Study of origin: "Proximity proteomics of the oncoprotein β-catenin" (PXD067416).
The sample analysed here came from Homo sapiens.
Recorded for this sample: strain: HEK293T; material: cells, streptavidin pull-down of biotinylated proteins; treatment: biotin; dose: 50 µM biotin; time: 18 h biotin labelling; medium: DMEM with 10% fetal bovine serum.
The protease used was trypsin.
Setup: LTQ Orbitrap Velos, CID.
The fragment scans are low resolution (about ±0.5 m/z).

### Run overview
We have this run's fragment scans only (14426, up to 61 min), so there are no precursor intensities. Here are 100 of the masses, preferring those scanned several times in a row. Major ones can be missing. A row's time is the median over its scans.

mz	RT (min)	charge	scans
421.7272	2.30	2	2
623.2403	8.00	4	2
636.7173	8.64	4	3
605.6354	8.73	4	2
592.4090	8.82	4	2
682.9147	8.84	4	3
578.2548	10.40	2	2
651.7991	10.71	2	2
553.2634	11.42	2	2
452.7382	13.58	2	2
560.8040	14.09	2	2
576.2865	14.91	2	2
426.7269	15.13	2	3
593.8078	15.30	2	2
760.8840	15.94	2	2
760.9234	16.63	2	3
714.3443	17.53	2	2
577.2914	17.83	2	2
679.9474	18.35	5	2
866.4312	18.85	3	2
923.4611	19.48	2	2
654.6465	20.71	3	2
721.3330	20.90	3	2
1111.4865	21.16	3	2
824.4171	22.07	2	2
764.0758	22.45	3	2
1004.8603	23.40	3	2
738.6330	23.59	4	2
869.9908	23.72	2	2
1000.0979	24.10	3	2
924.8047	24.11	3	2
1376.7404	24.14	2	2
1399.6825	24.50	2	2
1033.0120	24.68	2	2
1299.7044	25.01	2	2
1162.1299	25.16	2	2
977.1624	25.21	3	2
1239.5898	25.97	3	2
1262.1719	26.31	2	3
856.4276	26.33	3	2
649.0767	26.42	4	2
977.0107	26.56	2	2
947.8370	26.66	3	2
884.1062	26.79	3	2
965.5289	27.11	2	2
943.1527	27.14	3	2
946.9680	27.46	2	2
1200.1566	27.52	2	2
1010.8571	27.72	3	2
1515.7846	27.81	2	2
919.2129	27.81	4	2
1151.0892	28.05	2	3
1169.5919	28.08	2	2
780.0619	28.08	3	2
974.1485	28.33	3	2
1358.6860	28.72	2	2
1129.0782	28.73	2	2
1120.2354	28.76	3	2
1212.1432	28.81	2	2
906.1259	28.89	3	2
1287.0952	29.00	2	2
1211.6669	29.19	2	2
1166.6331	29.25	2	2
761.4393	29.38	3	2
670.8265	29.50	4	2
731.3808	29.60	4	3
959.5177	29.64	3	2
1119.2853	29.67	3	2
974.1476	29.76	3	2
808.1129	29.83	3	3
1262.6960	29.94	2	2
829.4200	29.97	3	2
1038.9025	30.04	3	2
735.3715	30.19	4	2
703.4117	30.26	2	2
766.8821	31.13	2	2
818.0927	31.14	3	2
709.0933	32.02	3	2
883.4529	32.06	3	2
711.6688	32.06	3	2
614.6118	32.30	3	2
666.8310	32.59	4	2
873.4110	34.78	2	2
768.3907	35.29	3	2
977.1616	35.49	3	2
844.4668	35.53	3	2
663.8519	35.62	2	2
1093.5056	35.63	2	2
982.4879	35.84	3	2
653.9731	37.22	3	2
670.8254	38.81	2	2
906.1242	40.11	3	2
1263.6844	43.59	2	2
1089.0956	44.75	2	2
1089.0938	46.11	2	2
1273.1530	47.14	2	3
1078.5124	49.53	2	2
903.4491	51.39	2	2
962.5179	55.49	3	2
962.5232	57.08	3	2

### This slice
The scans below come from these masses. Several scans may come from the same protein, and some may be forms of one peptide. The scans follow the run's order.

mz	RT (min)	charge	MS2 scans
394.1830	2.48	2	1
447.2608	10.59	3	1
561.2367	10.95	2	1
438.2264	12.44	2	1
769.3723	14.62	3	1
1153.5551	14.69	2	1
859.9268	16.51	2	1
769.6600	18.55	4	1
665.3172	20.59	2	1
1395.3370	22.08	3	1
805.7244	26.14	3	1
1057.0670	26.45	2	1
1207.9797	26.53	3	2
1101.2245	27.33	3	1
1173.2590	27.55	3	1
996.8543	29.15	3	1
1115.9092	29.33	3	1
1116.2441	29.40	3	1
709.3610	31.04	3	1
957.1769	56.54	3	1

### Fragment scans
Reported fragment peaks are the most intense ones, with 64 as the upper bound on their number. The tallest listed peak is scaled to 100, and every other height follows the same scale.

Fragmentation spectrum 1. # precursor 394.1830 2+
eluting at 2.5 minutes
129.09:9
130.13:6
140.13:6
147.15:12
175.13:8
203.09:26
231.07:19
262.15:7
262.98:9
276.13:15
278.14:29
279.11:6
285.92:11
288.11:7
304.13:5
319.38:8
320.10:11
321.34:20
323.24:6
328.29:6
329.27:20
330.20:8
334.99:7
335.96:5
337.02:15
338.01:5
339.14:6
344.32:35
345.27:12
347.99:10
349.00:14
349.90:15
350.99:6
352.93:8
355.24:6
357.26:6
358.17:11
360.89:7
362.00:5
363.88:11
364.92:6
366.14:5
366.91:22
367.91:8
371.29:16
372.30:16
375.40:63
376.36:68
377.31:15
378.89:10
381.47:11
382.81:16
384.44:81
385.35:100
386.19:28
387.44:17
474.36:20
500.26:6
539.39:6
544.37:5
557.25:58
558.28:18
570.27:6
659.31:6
Matched peaks:
ion	m/z
y1-H2O	129.09
y1	147.15
a2	203.09
b2	231.07
b3	288.11
y3	371.29
parent-H2O++	385.35
y4	500.26
y5-H2O	539.39
y5	557.25
y5 isotope	558.28
Best hit: TEGEHSK (confidence 0.80)
Protein: TIP41-like protein (TIPRL, O75663), if the peptide is right

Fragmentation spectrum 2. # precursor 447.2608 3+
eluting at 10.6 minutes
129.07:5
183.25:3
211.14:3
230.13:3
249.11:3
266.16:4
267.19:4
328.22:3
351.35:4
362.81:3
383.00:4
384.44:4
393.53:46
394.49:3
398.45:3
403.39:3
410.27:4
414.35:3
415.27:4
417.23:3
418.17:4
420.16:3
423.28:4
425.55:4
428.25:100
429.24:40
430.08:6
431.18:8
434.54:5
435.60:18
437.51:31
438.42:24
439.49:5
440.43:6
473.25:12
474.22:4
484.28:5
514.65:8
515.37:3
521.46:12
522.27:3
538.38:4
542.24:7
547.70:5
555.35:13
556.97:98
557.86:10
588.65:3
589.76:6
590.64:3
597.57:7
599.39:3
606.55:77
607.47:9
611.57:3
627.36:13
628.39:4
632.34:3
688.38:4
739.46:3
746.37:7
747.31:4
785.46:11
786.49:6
Matched peaks:
ion	m/z
y8++	393.53
y5	473.25
y5 isotope	474.22
b6	484.28
y12++	521.46
b7	555.35
y13++	556.97
y14++	606.55
y7	688.38
b9	739.46
y8	785.46
y8 isotope	786.49
Best hit: KVAGGAAPSKPASAK (confidence 0.99)
Protein: Nucleolar and coiled-body phosphoprotein 1 (NOLC1, Q14978)

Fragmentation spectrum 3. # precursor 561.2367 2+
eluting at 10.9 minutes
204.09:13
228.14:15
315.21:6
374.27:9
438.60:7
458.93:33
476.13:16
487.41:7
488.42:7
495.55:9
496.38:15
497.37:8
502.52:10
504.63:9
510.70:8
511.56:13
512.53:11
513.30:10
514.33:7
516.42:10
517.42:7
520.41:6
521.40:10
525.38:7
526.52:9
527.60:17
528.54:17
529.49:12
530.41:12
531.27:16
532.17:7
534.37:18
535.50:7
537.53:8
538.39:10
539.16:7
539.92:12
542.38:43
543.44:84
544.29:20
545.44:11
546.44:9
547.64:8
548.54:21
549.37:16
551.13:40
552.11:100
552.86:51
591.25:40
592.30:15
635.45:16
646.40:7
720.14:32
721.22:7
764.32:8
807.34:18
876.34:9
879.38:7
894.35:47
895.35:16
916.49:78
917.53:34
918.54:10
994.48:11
Matched peaks:
ion	m/z
b2	228.14
b3	315.21
a4	374.27
y4	476.13
y9++	504.63
b5	531.27
b5 isotope	532.17
parent-H2O++	552.11
y5	591.25
y5 isotope	592.30
b6	646.40
y6	720.14
y6 isotope	721.22
y7	807.34
y8-H2O	876.34
y8	894.35
y8 isotope	895.35
Best hit: LNSSEN(deam)GEDR (confidence 0.99)
Protein: Arginine/serine-rich coiled-coil protein 2 (RSRC2, Q7L4I2)

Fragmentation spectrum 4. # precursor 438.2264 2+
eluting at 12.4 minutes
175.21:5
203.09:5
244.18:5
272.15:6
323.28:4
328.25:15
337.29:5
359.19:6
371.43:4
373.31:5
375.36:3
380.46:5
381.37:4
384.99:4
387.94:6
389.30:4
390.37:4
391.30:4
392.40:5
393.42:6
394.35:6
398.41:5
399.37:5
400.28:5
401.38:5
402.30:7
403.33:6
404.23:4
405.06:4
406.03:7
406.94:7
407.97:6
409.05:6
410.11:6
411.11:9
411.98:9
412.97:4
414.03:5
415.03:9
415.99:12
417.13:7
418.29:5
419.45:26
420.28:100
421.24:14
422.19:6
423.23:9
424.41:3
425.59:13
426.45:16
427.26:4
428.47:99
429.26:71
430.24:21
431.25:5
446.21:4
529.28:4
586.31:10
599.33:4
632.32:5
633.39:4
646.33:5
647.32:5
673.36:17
Matched peaks:
ion	m/z
b2	244.18
b3	373.31
y3	375.36
y5	632.32
Best hit: KDEQVEK (confidence 0.35) or DSSGVPVSK (confidence 0.25)
Protein: Mitogen-activated protein kinase 6 (MAPK6, Q16659), if the peptide is right

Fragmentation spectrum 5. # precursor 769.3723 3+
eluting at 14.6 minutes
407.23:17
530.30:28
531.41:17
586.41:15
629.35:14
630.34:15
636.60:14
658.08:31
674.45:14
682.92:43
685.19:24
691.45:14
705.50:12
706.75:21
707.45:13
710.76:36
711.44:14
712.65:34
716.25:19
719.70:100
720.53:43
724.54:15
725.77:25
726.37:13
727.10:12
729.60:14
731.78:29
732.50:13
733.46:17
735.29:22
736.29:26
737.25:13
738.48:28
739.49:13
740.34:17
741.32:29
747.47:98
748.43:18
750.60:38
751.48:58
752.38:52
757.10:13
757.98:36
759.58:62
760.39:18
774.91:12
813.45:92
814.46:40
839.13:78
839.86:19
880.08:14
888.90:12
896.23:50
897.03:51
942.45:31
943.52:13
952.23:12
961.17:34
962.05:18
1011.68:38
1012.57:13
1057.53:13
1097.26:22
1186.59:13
Matched peaks:
ion	m/z
y8++	407.23
y5	530.30
y6	629.35
b6	630.34
y12++	658.08
b13++	682.92
y20+++	712.65
y7	716.25
y13++	726.37
b14-H2O++	738.48
b8-H2O	740.34
b8-NH3	741.32
b14++	747.47
y14++	774.91
y8	813.45
y8 isotope	814.46
y16++	839.13
b17-H2O++	880.08
b17++	888.90
y17++	896.23
y9	942.45
y9 isotope	943.52
y18++	961.17
y19++	1011.68
y10	1057.53
y21++	1097.26
y11	1186.59
Best hit: IGNTEDGAPHKEDEPSVGQVAR (confidence 0.99)
Protein: (E3-independent) E2 ubiquitin-conjugating enzyme (UBE2O, Q9C0C9)

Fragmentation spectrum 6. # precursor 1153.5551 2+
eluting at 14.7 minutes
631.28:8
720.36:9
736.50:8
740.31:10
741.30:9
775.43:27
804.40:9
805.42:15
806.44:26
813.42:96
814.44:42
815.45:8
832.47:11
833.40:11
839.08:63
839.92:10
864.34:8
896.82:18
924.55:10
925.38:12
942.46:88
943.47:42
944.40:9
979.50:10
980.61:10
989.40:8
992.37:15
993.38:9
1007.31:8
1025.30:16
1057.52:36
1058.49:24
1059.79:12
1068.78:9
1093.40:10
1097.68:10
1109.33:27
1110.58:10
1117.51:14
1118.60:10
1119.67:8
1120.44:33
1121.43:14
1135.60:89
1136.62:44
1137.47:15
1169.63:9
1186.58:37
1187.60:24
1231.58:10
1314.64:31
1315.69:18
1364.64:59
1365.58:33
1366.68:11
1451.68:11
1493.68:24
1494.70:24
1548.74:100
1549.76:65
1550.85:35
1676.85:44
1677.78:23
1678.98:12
Same neutral mass as scan 5, in a different charge state and at about the same time. Recurring here: scan 5's y8, y9, y10, y11 and y16++.
Matched peaks:
ion	m/z
b8-H2O	740.31
y8	813.42
y8 isotope	814.44
y16++	839.08
y9-H2O	924.55
y9	942.46
y9 isotope	943.47
b10	992.37
b10 isotope	993.38
y10	1057.52
y10 isotope	1058.49
y20++	1068.78
b11	1120.44
b11 isotope	1121.43
y11	1186.58
y11 isotope	1187.60
b12-H2O	1231.58
y12	1314.64
y12 isotope	1315.69
b13	1364.64
b13 isotope	1365.58
y13	1451.68
b14	1493.68
b14 isotope	1494.70
y14	1548.74
y14 isotope	1549.76
y16	1676.85
Best hit: IGNTEDGAPHKEDEPSVGQVAR (confidence 0.99)
Protein: (E3-independent) E2 ubiquitin-conjugating enzyme (UBE2O, Q9C0C9)

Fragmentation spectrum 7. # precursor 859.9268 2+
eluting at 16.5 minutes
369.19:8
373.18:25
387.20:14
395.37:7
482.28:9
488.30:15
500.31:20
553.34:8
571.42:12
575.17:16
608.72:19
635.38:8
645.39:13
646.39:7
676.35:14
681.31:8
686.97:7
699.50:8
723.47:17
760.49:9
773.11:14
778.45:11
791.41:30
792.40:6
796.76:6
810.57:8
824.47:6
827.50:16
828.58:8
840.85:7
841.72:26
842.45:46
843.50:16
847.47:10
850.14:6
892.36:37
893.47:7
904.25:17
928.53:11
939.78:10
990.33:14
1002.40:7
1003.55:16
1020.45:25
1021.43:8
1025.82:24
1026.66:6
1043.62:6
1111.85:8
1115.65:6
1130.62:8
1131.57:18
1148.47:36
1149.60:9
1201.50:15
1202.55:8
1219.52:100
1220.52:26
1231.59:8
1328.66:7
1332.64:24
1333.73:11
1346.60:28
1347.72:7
Matched peaks:
ion	m/z
b4-H2O	369.19
y3	373.18
b4	387.20
b5-H2O	482.28
y4	488.30
b5	500.31
b6-H2O	553.34
b6	571.42
y5	575.17
y6	676.35
b7-H2O	681.31
b7	699.50
y13++	723.47
y14++	773.11
y7	791.41
y7 isotope	792.40
b8-NH3	810.57
b8	827.50
b8 isotope	828.58
y8	892.36
y8 isotope	893.47
b9	928.53
y9-H2O	1002.40
y9	1020.45
y9 isotope	1021.43
b10	1043.62
y10	1148.47
y10 isotope	1149.60
y11-H2O	1201.50
y11	1219.52
y11 isotope	1220.52
b12	1231.59
b13-H2O	1328.66
y12	1332.64
y12 isotope	1333.73
b13	1346.60
b13 isotope	1347.72
Best hit: SSVLIAQQTDTSDPEK (confidence 0.99)
Protein: Ran GTPase-activating protein 1 (RANGAP1, P46060)

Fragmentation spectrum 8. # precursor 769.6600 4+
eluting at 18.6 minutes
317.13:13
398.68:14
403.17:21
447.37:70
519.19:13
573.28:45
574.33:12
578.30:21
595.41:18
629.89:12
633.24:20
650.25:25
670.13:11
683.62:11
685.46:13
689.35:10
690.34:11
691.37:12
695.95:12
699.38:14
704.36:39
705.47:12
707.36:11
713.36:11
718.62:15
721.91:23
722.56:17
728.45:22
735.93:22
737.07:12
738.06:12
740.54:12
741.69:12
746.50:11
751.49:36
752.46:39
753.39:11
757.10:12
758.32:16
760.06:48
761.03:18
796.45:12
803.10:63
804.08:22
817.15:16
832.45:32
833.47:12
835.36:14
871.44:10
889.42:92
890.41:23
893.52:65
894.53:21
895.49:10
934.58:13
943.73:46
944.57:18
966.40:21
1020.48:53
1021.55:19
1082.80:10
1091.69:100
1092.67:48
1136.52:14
Matched peaks:
ion	m/z
y9++	447.37
b11++	578.30
y7	699.38
b6	713.36
y15++	735.93
y8	796.45
b15++	803.10
y9	893.52
y9 isotope	894.53
b18++	943.73
b21++	1091.69
Best hit: VSHYIINSSGPRPPVPPSPAQPPPGVSPSR selected as M+1 (confidence 0.85)
Protein: Adapter molecule crk (CRK, P46108)

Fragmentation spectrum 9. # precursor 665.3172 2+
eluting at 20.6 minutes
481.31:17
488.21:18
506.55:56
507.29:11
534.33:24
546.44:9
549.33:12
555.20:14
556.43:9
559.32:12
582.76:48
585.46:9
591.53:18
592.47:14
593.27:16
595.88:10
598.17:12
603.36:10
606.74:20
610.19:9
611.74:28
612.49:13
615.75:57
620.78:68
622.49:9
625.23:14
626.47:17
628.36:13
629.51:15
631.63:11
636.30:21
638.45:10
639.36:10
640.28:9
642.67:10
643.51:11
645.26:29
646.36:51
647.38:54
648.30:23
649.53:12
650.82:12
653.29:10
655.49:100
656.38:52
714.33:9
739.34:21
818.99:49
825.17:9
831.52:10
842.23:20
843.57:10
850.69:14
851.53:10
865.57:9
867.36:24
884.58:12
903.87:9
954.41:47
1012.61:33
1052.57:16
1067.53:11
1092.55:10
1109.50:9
Matched peaks:
ion	m/z
y5	488.21
y10++	534.33
b11++	620.78
y6	625.23
y7	739.34
y8	867.36
y9	954.41
b9	1052.57
y10	1067.53
b10	1109.50
Best hit: FDLSQNHPLGMA (confidence 0.99)
Protein: Fatty acid synthase (FASN, P49327)

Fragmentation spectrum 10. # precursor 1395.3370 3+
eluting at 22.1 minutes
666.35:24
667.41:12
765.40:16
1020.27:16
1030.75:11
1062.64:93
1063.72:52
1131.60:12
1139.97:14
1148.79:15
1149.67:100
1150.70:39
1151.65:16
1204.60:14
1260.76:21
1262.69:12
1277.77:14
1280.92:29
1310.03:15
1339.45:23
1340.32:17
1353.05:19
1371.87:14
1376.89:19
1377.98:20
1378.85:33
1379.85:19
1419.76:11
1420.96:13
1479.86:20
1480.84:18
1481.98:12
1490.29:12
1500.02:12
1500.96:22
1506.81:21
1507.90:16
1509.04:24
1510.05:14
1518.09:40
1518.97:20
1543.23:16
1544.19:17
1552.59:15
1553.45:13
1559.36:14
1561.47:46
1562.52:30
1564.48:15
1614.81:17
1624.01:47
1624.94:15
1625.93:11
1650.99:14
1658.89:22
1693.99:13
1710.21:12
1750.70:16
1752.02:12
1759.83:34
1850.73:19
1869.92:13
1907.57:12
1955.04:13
Matched peaks:
ion	m/z
y5	666.35
y6	765.40
y9	1062.64
y9 isotope	1063.72
y10	1149.67
y10 isotope	1150.70
y11-NH3	1260.76
y11	1277.77
y25++	1339.45
b27++	1353.05
y12	1378.85
y12 isotope	1379.85
y13	1479.86
y13 isotope	1480.84
b30++	1518.09
y29++	1559.36
b31++	1561.47
y15	1624.01
y15 isotope	1624.94
y31++	1658.89
b34++	1710.21
b35++	1759.83
y35++	1850.73
y17	1869.92
b20	1955.04
Best hit: TAQALAQLAAQHSQ(deam)SGSTTTSSWDMGSTTQSPSLVQYDLK (confidence 0.30) or TAQALAQLAAQ(deam)HSQSGSTTTSSWDMGSTTQSPSLVQYDLK (confidence 0.20)
Protein: Ubiquitin-associated protein 2-like (UBAP2L, Q14157), if the peptide is right

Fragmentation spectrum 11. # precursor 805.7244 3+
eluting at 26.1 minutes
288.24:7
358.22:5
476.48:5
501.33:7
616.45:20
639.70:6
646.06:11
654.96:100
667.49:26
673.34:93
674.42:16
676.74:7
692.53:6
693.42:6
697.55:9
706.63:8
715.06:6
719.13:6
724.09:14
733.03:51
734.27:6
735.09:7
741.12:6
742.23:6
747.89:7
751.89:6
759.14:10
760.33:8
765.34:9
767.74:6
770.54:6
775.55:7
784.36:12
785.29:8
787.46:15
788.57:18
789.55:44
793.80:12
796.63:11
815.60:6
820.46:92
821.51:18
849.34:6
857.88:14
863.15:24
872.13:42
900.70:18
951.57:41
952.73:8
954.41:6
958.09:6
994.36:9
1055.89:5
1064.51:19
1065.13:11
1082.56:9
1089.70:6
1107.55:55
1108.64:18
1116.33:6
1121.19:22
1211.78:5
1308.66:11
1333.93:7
Matched peaks:
ion	m/z
y2	288.24
y8++	476.48
y4	501.33
y5	616.45
y11-H2O++	646.06
y11++	654.96
b12++	667.49
y6	673.34
y6 isotope	674.42
b13-H2O++	724.09
b13++	733.03
b14-H2O++	789.55
y7	820.46
y7 isotope	821.51
b15-H2O++	863.15
b15++	872.13
b16++	900.70
y8	951.57
y8 isotope	952.73
b17++	958.09
b9 or y17++	994.36
b19++ or y9-H2O	1064.51
y9	1082.56
b10	1107.55
b10 isotope	1108.64
y19++	1116.33
b20++	1121.19
y10	1211.78
y11	1308.66
Best hit: LADELHMPSLPEMMFGDNVLR (confidence 0.99)
Protein: TIP41-like protein (TIPRL, O75663)

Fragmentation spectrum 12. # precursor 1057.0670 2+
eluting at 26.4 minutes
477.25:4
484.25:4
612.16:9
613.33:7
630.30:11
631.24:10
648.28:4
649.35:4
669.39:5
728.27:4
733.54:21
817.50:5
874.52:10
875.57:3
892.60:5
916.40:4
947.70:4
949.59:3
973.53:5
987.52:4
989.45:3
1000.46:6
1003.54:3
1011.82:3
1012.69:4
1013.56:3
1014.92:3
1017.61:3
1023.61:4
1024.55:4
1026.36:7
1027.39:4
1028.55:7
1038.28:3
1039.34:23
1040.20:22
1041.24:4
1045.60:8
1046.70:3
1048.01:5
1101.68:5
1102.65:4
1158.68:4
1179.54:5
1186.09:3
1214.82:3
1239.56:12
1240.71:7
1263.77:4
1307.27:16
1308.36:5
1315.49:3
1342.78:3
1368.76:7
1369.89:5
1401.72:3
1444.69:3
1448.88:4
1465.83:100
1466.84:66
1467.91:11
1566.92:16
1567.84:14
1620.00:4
Matched peaks:
ion	m/z
y4	477.25
b6-H2O	630.30
b6	648.28
b7-NH3	728.27
y13++	733.54
y7	817.50
y8	916.40
y17++	949.59
y9-NH3	1028.55
y9	1045.60
y9 isotope	1046.70
y10	1158.68
b11-H2O	1179.54
y12	1368.76
y12 isotope	1369.89
y13-NH3	1448.88
y13	1465.83
y13 isotope	1466.84
y14	1566.92
y14 isotope	1567.84
b15-NH3	1620.00
Best hit: QSMSLTPPLIEVLQVTDNK (confidence 0.99)
Protein: Protein kintoun (DNAAF2, Q9NVR5)

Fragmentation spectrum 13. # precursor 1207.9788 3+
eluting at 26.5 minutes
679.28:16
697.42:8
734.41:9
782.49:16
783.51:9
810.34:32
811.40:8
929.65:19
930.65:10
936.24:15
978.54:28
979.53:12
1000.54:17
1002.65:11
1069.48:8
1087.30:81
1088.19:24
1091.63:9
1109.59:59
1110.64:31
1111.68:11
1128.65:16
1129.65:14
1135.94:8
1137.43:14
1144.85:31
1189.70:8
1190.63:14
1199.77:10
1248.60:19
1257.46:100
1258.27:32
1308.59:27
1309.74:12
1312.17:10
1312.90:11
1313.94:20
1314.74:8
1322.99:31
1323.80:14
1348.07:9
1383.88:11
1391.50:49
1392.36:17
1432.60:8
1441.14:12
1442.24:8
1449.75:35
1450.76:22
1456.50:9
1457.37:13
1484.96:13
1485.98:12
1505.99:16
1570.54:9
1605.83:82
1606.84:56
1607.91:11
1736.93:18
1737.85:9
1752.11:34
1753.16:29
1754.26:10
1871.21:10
Matched peaks:
ion	m/z
y7	782.49
y7 isotope	783.51
b15++	810.34
y8	929.65
y8 isotope	930.65
b17++ or y18-H2O++	936.24
b9	978.54
b9 isotope	979.53
y9	1000.54
b20++	1069.48
y21++	1087.30
b10-H2O	1091.63
b10	1109.59
b10 isotope	1110.64
y10	1128.65
y10 isotope	1129.65
y32+++	1137.43
y22++	1144.85
y11	1199.77
y24++	1257.46
b25++	1312.17
y12	1312.90
y25++	1322.99
y13	1383.88
y26++	1391.50
y27++	1441.14
b13	1449.75
b13 isotope	1450.76
b28++	1456.50
y14	1484.96
y14 isotope	1485.98
b29++	1505.99
y17	1752.11
y17 isotope	1753.16
Best hit: VIGTLEEVHMPQN(deam)GINHPGITALAQAFAVNPLLR (confidence 0.95)
Protein: Ran GTPase-activating protein 1 (RANGAP1, P46060)

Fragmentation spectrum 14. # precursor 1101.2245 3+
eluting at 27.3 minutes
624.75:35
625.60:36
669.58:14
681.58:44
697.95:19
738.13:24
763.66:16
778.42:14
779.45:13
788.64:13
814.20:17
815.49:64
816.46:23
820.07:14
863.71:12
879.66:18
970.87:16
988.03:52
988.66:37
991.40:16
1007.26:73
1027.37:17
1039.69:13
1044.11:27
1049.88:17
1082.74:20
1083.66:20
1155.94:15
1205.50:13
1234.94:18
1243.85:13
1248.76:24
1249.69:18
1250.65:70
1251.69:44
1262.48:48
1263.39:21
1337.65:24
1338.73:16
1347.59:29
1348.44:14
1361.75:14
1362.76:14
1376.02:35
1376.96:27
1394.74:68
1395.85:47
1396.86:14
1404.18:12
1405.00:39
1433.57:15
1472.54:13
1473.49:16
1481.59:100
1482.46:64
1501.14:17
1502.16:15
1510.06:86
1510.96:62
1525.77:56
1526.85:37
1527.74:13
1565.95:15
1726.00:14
Matched peaks:
ion	m/z
y12++	669.58
y13++	697.95
b16++	738.13
y14++	763.66
b10	778.42
b17++	788.64
y7	815.49
y7 isotope	816.46
y15++	820.07
y16++	863.71
b19-H2O++ or y24+++	879.66
y18++	970.87
y29+++	988.03
b12	991.40
y30+++	1007.26
y19++	1027.37
y9	1039.69
y31+++	1049.88
y20-H2O++	1082.74
y21++	1155.94
y22++	1205.50
b26++	1243.85
b14	1248.76
b14 isotope	1249.69
y11	1250.65
y11 isotope	1251.69
y23++	1262.48
y12	1337.65
y12 isotope	1338.73
y25++	1347.59
b15	1361.75
b15 isotope	1362.76
y26++	1376.02
y13	1394.74
y13 isotope	1395.85
y27++	1404.18
y29++	1481.59
y30++	1510.06
y14	1525.77
y14 isotope	1526.85
y16	1726.00
Best hit: GPQGPGGGGINVQEILTSIMGSPNSHPSEELLK selected as M+1 (confidence 0.50) or GPQGPGGGGINVQ(deam)EILTSIMGSPNSHPSEELLK (confidence 0.15) or GPQGPGGGGINVQEILTSIMGSPN(deam)SHPSEELLK (confidence 0.05)
Protein: Serine/threonine-protein phosphatase 1 regulatory subunit 10 (PPP1R10, Q96QC0), if the peptide is right

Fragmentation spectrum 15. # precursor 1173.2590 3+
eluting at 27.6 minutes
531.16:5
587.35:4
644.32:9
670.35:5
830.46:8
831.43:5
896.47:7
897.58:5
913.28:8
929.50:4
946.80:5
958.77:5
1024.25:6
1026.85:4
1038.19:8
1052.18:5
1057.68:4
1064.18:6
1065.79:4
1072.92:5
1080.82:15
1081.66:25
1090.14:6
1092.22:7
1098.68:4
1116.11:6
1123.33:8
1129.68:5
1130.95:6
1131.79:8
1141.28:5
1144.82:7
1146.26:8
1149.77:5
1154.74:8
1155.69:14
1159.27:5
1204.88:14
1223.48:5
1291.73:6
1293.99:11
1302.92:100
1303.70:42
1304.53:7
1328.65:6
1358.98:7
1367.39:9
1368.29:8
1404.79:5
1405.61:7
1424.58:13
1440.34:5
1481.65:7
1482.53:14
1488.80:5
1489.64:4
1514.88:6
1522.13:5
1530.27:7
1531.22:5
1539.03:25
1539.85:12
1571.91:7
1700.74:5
Matched peaks:
ion	m/z
b6	670.35
b8-NH3	896.47
b8-NH3 isotope	897.58
b8	913.28
y20++	1080.82
a10	1081.66
y22++	1204.88
y24-H2O++ or y24-NH3++	1293.99
y24++	1302.92
y12	1328.65
y25++	1367.39
y26++	1424.58
y27++	1481.65
y14	1514.88
y28++	1539.03
y15	1571.91
Best hit: VLDINDNEPVFTQDVFVGSVEELSAAHTLVMK selected as M+1 (confidence 0.50) or VLDINDN(deam)EPVFTQDVFVGSVEELSAAHTLVMK (confidence 0.20) or VLDINDNEPVFTQ(deam)DVFVGSVEELSAAHTLVMK (confidence 0.10)
Protein: Desmoglein-2 (DSG2, Q14126), if the peptide is right

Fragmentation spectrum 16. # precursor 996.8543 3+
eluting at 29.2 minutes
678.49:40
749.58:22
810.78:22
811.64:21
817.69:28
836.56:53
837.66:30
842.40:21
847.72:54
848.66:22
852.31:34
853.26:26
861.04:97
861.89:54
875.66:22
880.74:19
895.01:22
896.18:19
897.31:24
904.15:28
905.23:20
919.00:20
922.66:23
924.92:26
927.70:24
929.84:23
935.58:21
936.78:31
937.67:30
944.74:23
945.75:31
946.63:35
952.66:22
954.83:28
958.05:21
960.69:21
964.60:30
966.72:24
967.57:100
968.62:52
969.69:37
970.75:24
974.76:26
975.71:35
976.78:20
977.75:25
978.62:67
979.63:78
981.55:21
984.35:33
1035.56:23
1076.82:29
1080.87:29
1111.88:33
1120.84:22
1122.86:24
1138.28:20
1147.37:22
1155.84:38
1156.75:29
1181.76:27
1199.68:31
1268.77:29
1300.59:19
Matched peaks:
ion	m/z
y6	678.49
y7	749.58
y8	836.56
y8 isotope	837.66
b15++	861.04
y17++	919.00
y9	967.57
y9 isotope	968.62
b20++	1120.84
b21-H2O++	1147.37
y11	1181.76
b22++	1199.68
y12	1268.77
Best hit: LHIQNPSFSQIN(deam)QLVSTIMSASTTTLR (confidence 0.30) or LHIQN(deam)PSFSQINQLVSTIMSASTTTLR (confidence 0.20) or LHIQNPSFSQINQ(deam)LVSTIMSASTTTLR (confidence 0.15) or LHIQNPSFSQ(deam)INQLVSTIMSASTTTLR (confidence 0.10)
Protein: Tubulin gamma-2 chain (TUBG2, Q9NRH3) (or a close relative), if the peptide is right

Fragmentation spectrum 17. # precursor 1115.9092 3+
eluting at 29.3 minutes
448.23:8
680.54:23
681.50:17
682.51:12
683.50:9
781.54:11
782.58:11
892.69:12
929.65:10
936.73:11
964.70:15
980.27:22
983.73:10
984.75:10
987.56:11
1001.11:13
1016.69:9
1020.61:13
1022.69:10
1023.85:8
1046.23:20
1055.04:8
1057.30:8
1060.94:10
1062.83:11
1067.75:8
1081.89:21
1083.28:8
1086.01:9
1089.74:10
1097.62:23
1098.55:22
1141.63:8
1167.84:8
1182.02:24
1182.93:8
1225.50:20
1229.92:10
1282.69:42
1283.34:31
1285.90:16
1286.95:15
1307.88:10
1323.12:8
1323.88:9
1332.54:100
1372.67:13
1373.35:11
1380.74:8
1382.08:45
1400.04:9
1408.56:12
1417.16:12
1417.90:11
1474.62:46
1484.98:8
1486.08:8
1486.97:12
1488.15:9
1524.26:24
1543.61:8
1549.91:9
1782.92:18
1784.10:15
Matched peaks:
ion	m/z
y17++	892.69
y19++	964.70
y10-NH3	987.56
y20++	1046.23
y21++	1081.89
b11	1097.62
y11	1141.63
b12-NH3	1167.84
y23++	1182.02
y24++	1225.50
y25++	1282.69
y26-H2O++	1323.12
y26++	1332.54
b27++ or y27-H2O++	1372.67
y27++	1382.08
b28++ or y28-H2O++	1408.56
y28++	1417.16
y29++	1474.62
y30++	1524.26
b31++	1543.61
Best hit: DALVNAVVDSLSAYGSTVSNLQHSALMAPSSLK (confidence 0.99)
Protein: Protein transport protein Sec24B (SEC24B, O95487)

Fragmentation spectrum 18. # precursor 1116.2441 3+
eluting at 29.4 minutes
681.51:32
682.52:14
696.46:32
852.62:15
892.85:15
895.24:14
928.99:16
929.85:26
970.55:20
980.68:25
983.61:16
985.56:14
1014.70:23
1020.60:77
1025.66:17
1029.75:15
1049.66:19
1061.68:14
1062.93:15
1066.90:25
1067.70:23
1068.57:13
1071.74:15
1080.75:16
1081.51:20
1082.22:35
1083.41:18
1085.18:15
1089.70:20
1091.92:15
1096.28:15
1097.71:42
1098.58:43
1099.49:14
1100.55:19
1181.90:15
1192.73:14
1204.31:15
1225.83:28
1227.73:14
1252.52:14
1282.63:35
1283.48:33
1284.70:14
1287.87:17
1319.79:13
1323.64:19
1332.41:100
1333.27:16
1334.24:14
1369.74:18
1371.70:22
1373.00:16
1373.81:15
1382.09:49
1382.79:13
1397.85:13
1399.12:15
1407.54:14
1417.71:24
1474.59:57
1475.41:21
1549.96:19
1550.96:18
Matched peaks:
ion	m/z
y17++	892.85
y21++	1081.51
b11	1097.71
y23++	1181.90
y25++	1282.63
y26++	1332.41
b27++ or y27-H2O++	1373.00
y27++	1382.09
y13	1382.79
y28++	1417.71
y29++	1474.59
Best hit: DALVNAVVDSLSAYGSTVSNLQHSALMAPSSLK selected as M+1 (confidence 0.35) or DALVNAVVDSLSAYGSTVSN(deam)LQHSALMAPSSLK (confidence 0.20) or DALVN(deam)AVVDSLSAYGSTVSNLQHSALMAPSSLK (confidence 0.10)
Protein: Protein transport protein Sec24B (SEC24B, O95487), if the peptide is right

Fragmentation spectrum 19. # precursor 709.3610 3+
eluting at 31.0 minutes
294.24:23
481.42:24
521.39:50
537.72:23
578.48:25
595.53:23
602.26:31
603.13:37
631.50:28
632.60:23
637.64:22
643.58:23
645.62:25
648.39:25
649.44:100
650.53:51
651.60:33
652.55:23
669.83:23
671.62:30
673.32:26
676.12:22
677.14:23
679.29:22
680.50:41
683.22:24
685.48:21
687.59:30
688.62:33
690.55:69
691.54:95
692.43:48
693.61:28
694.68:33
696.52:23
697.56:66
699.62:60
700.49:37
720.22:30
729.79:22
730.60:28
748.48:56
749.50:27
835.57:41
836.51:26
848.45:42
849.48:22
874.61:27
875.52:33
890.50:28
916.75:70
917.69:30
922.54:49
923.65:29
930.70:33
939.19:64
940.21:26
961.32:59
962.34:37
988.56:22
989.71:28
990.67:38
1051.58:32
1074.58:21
Matched peaks:
ion	m/z
y2	294.24
b9++	481.42
y4	521.39
b10++	537.72
b11++	602.26
y5	649.44
y5 isotope	650.53
b13-H2O++	680.50
y6	748.48
y6 isotope	749.50
y7	835.57
y7 isotope	836.51
b8	848.45
b8 isotope	849.48
y16++	874.61
b17++	916.75
y8	922.54
y8 isotope	923.65
y17++	939.19
y9	1051.58
b10	1074.58
Best hit: TFEEAAAQLLESSVQNLFK selected as M+1 (confidence 0.85)
Protein: General transcription factor 3C polypeptide 4 (GTF3C4, Q9UKN8)

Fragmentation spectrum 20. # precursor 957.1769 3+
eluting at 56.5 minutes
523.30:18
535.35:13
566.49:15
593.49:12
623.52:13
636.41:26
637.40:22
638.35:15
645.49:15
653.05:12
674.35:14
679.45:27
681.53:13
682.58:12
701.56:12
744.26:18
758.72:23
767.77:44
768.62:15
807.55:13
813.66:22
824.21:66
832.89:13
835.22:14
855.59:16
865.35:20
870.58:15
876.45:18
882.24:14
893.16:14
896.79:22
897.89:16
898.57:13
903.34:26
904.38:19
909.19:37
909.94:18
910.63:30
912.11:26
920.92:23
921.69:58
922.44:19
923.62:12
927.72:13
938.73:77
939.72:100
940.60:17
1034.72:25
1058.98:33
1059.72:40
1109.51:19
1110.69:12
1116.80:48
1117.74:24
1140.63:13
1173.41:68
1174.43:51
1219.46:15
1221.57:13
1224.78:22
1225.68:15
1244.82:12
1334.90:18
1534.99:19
Matched peaks:
ion	m/z
y14++	767.77
y15++	824.21
y17++	909.19
Best hit: LSTGIALIGEPAVIFLDEPSTGMDPVAR (confidence 0.45)
Protein: Phospholipid-transporting ATPase ABCA3 (ABCA3, Q99758), if the peptide is right

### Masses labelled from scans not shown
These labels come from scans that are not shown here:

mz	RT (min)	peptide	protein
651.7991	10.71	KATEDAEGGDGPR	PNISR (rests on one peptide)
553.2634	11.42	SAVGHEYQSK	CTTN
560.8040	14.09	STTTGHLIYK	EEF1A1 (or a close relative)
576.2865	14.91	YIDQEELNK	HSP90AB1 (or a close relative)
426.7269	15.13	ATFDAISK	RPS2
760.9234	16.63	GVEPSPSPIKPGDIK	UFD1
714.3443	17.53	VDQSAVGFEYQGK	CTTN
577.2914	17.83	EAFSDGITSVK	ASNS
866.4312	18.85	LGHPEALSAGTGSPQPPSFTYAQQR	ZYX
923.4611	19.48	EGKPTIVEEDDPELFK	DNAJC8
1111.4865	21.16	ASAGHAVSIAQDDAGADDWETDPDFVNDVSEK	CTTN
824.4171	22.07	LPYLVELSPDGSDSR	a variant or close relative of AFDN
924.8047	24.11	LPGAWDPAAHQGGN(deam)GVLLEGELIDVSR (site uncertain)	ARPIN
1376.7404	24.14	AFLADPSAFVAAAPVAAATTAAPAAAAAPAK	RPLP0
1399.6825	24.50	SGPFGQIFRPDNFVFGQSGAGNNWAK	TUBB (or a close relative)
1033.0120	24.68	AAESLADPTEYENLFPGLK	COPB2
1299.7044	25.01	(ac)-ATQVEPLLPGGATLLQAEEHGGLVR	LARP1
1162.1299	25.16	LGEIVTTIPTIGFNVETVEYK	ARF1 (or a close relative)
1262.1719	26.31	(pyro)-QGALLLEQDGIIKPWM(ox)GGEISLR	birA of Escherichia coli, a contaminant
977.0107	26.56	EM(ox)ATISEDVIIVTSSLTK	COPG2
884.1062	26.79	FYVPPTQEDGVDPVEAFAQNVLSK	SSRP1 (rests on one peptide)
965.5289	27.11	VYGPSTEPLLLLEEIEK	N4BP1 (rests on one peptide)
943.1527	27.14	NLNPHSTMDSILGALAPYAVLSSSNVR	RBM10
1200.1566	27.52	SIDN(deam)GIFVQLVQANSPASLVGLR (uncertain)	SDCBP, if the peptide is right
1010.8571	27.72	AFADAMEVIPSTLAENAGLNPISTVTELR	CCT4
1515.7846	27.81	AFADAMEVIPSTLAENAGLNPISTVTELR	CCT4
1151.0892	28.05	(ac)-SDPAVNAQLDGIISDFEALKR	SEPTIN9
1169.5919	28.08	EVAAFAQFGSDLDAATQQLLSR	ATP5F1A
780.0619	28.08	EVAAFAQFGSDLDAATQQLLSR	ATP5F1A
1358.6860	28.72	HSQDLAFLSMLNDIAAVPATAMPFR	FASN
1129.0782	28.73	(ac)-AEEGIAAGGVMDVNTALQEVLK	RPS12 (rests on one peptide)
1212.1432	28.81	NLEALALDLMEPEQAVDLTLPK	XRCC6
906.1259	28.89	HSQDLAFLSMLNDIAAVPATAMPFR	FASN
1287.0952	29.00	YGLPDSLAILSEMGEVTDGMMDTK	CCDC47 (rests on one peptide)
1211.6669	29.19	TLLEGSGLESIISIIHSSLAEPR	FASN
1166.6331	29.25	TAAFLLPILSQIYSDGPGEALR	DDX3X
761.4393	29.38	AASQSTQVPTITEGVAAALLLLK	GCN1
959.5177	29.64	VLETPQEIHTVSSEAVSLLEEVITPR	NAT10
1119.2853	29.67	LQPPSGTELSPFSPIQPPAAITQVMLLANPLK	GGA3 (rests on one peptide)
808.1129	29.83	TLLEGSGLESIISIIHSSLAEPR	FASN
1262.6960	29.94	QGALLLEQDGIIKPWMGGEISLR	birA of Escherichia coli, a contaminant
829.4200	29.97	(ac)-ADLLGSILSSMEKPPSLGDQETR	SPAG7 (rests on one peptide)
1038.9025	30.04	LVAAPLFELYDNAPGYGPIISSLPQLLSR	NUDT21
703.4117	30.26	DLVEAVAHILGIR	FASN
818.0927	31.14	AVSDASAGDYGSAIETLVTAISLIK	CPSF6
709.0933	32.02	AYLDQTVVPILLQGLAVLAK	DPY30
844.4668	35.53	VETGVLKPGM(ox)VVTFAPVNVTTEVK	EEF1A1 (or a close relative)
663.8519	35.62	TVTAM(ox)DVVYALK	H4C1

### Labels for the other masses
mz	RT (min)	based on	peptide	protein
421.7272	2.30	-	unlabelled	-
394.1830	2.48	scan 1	TEGEHSK (uncertain)	TIPRL, if the peptide is right
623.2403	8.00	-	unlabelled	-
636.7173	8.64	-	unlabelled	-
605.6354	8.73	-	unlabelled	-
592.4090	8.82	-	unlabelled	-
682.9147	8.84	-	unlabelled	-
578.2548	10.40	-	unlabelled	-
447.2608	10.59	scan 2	KVAGGAAPSKPASAK	NOLC1
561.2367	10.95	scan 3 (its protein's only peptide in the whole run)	LNSSEN(deam)GEDR	RSRC2 (rests on one peptide)
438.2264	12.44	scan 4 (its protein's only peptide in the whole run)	KDEQVEK (only a guess)	MAPK6, if the peptide is right (rests on one peptide)
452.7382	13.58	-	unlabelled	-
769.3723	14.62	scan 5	IGNTEDGAPHKEDEPSVGQVAR	UBE2O
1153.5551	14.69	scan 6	IGNTEDGAPHKEDEPSVGQVAR	UBE2O
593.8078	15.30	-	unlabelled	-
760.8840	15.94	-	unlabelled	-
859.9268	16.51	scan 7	SSVLIAQQTDTSDPEK	RANGAP1
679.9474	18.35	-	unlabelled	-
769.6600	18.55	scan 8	VSHYIINSSGPRPPVPPSPAQPPPGVSPSR selected as M+1	CRK
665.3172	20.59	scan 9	FDLSQNHPLGMA	FASN
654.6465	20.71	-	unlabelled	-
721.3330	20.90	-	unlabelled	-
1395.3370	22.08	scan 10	TAQALAQLAAQHSQ(deam)SGSTTTSSWDMGSTTQSPSLVQYDLK (only a guess)	UBAP2L, if the peptide is right
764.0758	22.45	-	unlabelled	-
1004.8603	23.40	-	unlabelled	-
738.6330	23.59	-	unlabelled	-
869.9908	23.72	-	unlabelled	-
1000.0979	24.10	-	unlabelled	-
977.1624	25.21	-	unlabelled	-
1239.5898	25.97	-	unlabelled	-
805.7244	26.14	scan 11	LADELHMPSLPEMMFGDNVLR	TIPRL
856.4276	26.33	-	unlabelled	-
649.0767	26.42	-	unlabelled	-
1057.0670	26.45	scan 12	QSMSLTPPLIEVLQVTDNK	DNAAF2
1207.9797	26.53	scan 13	VIGTLEEVHMPQN(deam)GINHPGITALAQAFAVNPLLR	RANGAP1
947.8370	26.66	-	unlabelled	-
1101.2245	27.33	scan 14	GPQGPGGGGINVQEILTSIMGSPNSHPSEELLK selected as M+1 (uncertain)	PPP1R10, if the peptide is right
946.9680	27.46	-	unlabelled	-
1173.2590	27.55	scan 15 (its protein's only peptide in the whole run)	VLDINDNEPVFTQDVFVGSVEELSAAHTLVMK selected as M+1 (uncertain)	DSG2, if the peptide is right (rests on one peptide)
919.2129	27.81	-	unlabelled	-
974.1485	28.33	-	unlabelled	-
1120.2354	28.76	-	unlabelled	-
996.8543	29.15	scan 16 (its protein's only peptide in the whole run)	LHIQNPSFSQIN(deam)QLVSTIMSASTTTLR (only a guess)	TUBG2 (or a close relative), if the peptide is right (rests on one peptide)
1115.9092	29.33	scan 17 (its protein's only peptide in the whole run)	DALVNAVVDSLSAYGSTVSNLQHSALMAPSSLK	SEC24B (rests on one peptide)
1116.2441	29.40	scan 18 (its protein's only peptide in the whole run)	DALVNAVVDSLSAYGSTVSNLQHSALMAPSSLK selected as M+1 (only a guess)	SEC24B, if the peptide is right (rests on one peptide)
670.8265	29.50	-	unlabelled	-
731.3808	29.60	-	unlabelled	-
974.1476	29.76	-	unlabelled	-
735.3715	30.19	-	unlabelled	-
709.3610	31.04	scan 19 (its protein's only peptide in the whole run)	TFEEAAAQLLESSVQNLFK selected as M+1	GTF3C4 (rests on one peptide)
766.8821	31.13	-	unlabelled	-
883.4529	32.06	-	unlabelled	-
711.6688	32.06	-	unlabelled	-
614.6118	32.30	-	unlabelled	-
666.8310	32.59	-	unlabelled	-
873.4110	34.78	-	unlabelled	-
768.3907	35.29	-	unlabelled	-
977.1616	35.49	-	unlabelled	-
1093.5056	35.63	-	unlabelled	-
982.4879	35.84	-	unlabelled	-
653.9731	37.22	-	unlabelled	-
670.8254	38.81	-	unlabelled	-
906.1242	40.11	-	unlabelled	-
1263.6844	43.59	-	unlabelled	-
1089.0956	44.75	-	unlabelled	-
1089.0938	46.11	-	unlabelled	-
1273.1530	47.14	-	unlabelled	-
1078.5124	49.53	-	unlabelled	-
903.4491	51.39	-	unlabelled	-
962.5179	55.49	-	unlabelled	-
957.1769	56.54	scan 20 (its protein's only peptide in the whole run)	LSTGIALIGEPAVIFLDEPSTGMDPVAR (only a guess)	ABCA3, if the peptide is right (rests on one peptide)
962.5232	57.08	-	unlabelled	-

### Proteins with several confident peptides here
- Scans 7 and 13: 2 peptides of Ran GTPase-activating protein 1 (RANGAP1, P46060). These scans cover residues 206-239 and 453-468 of its 587 residues.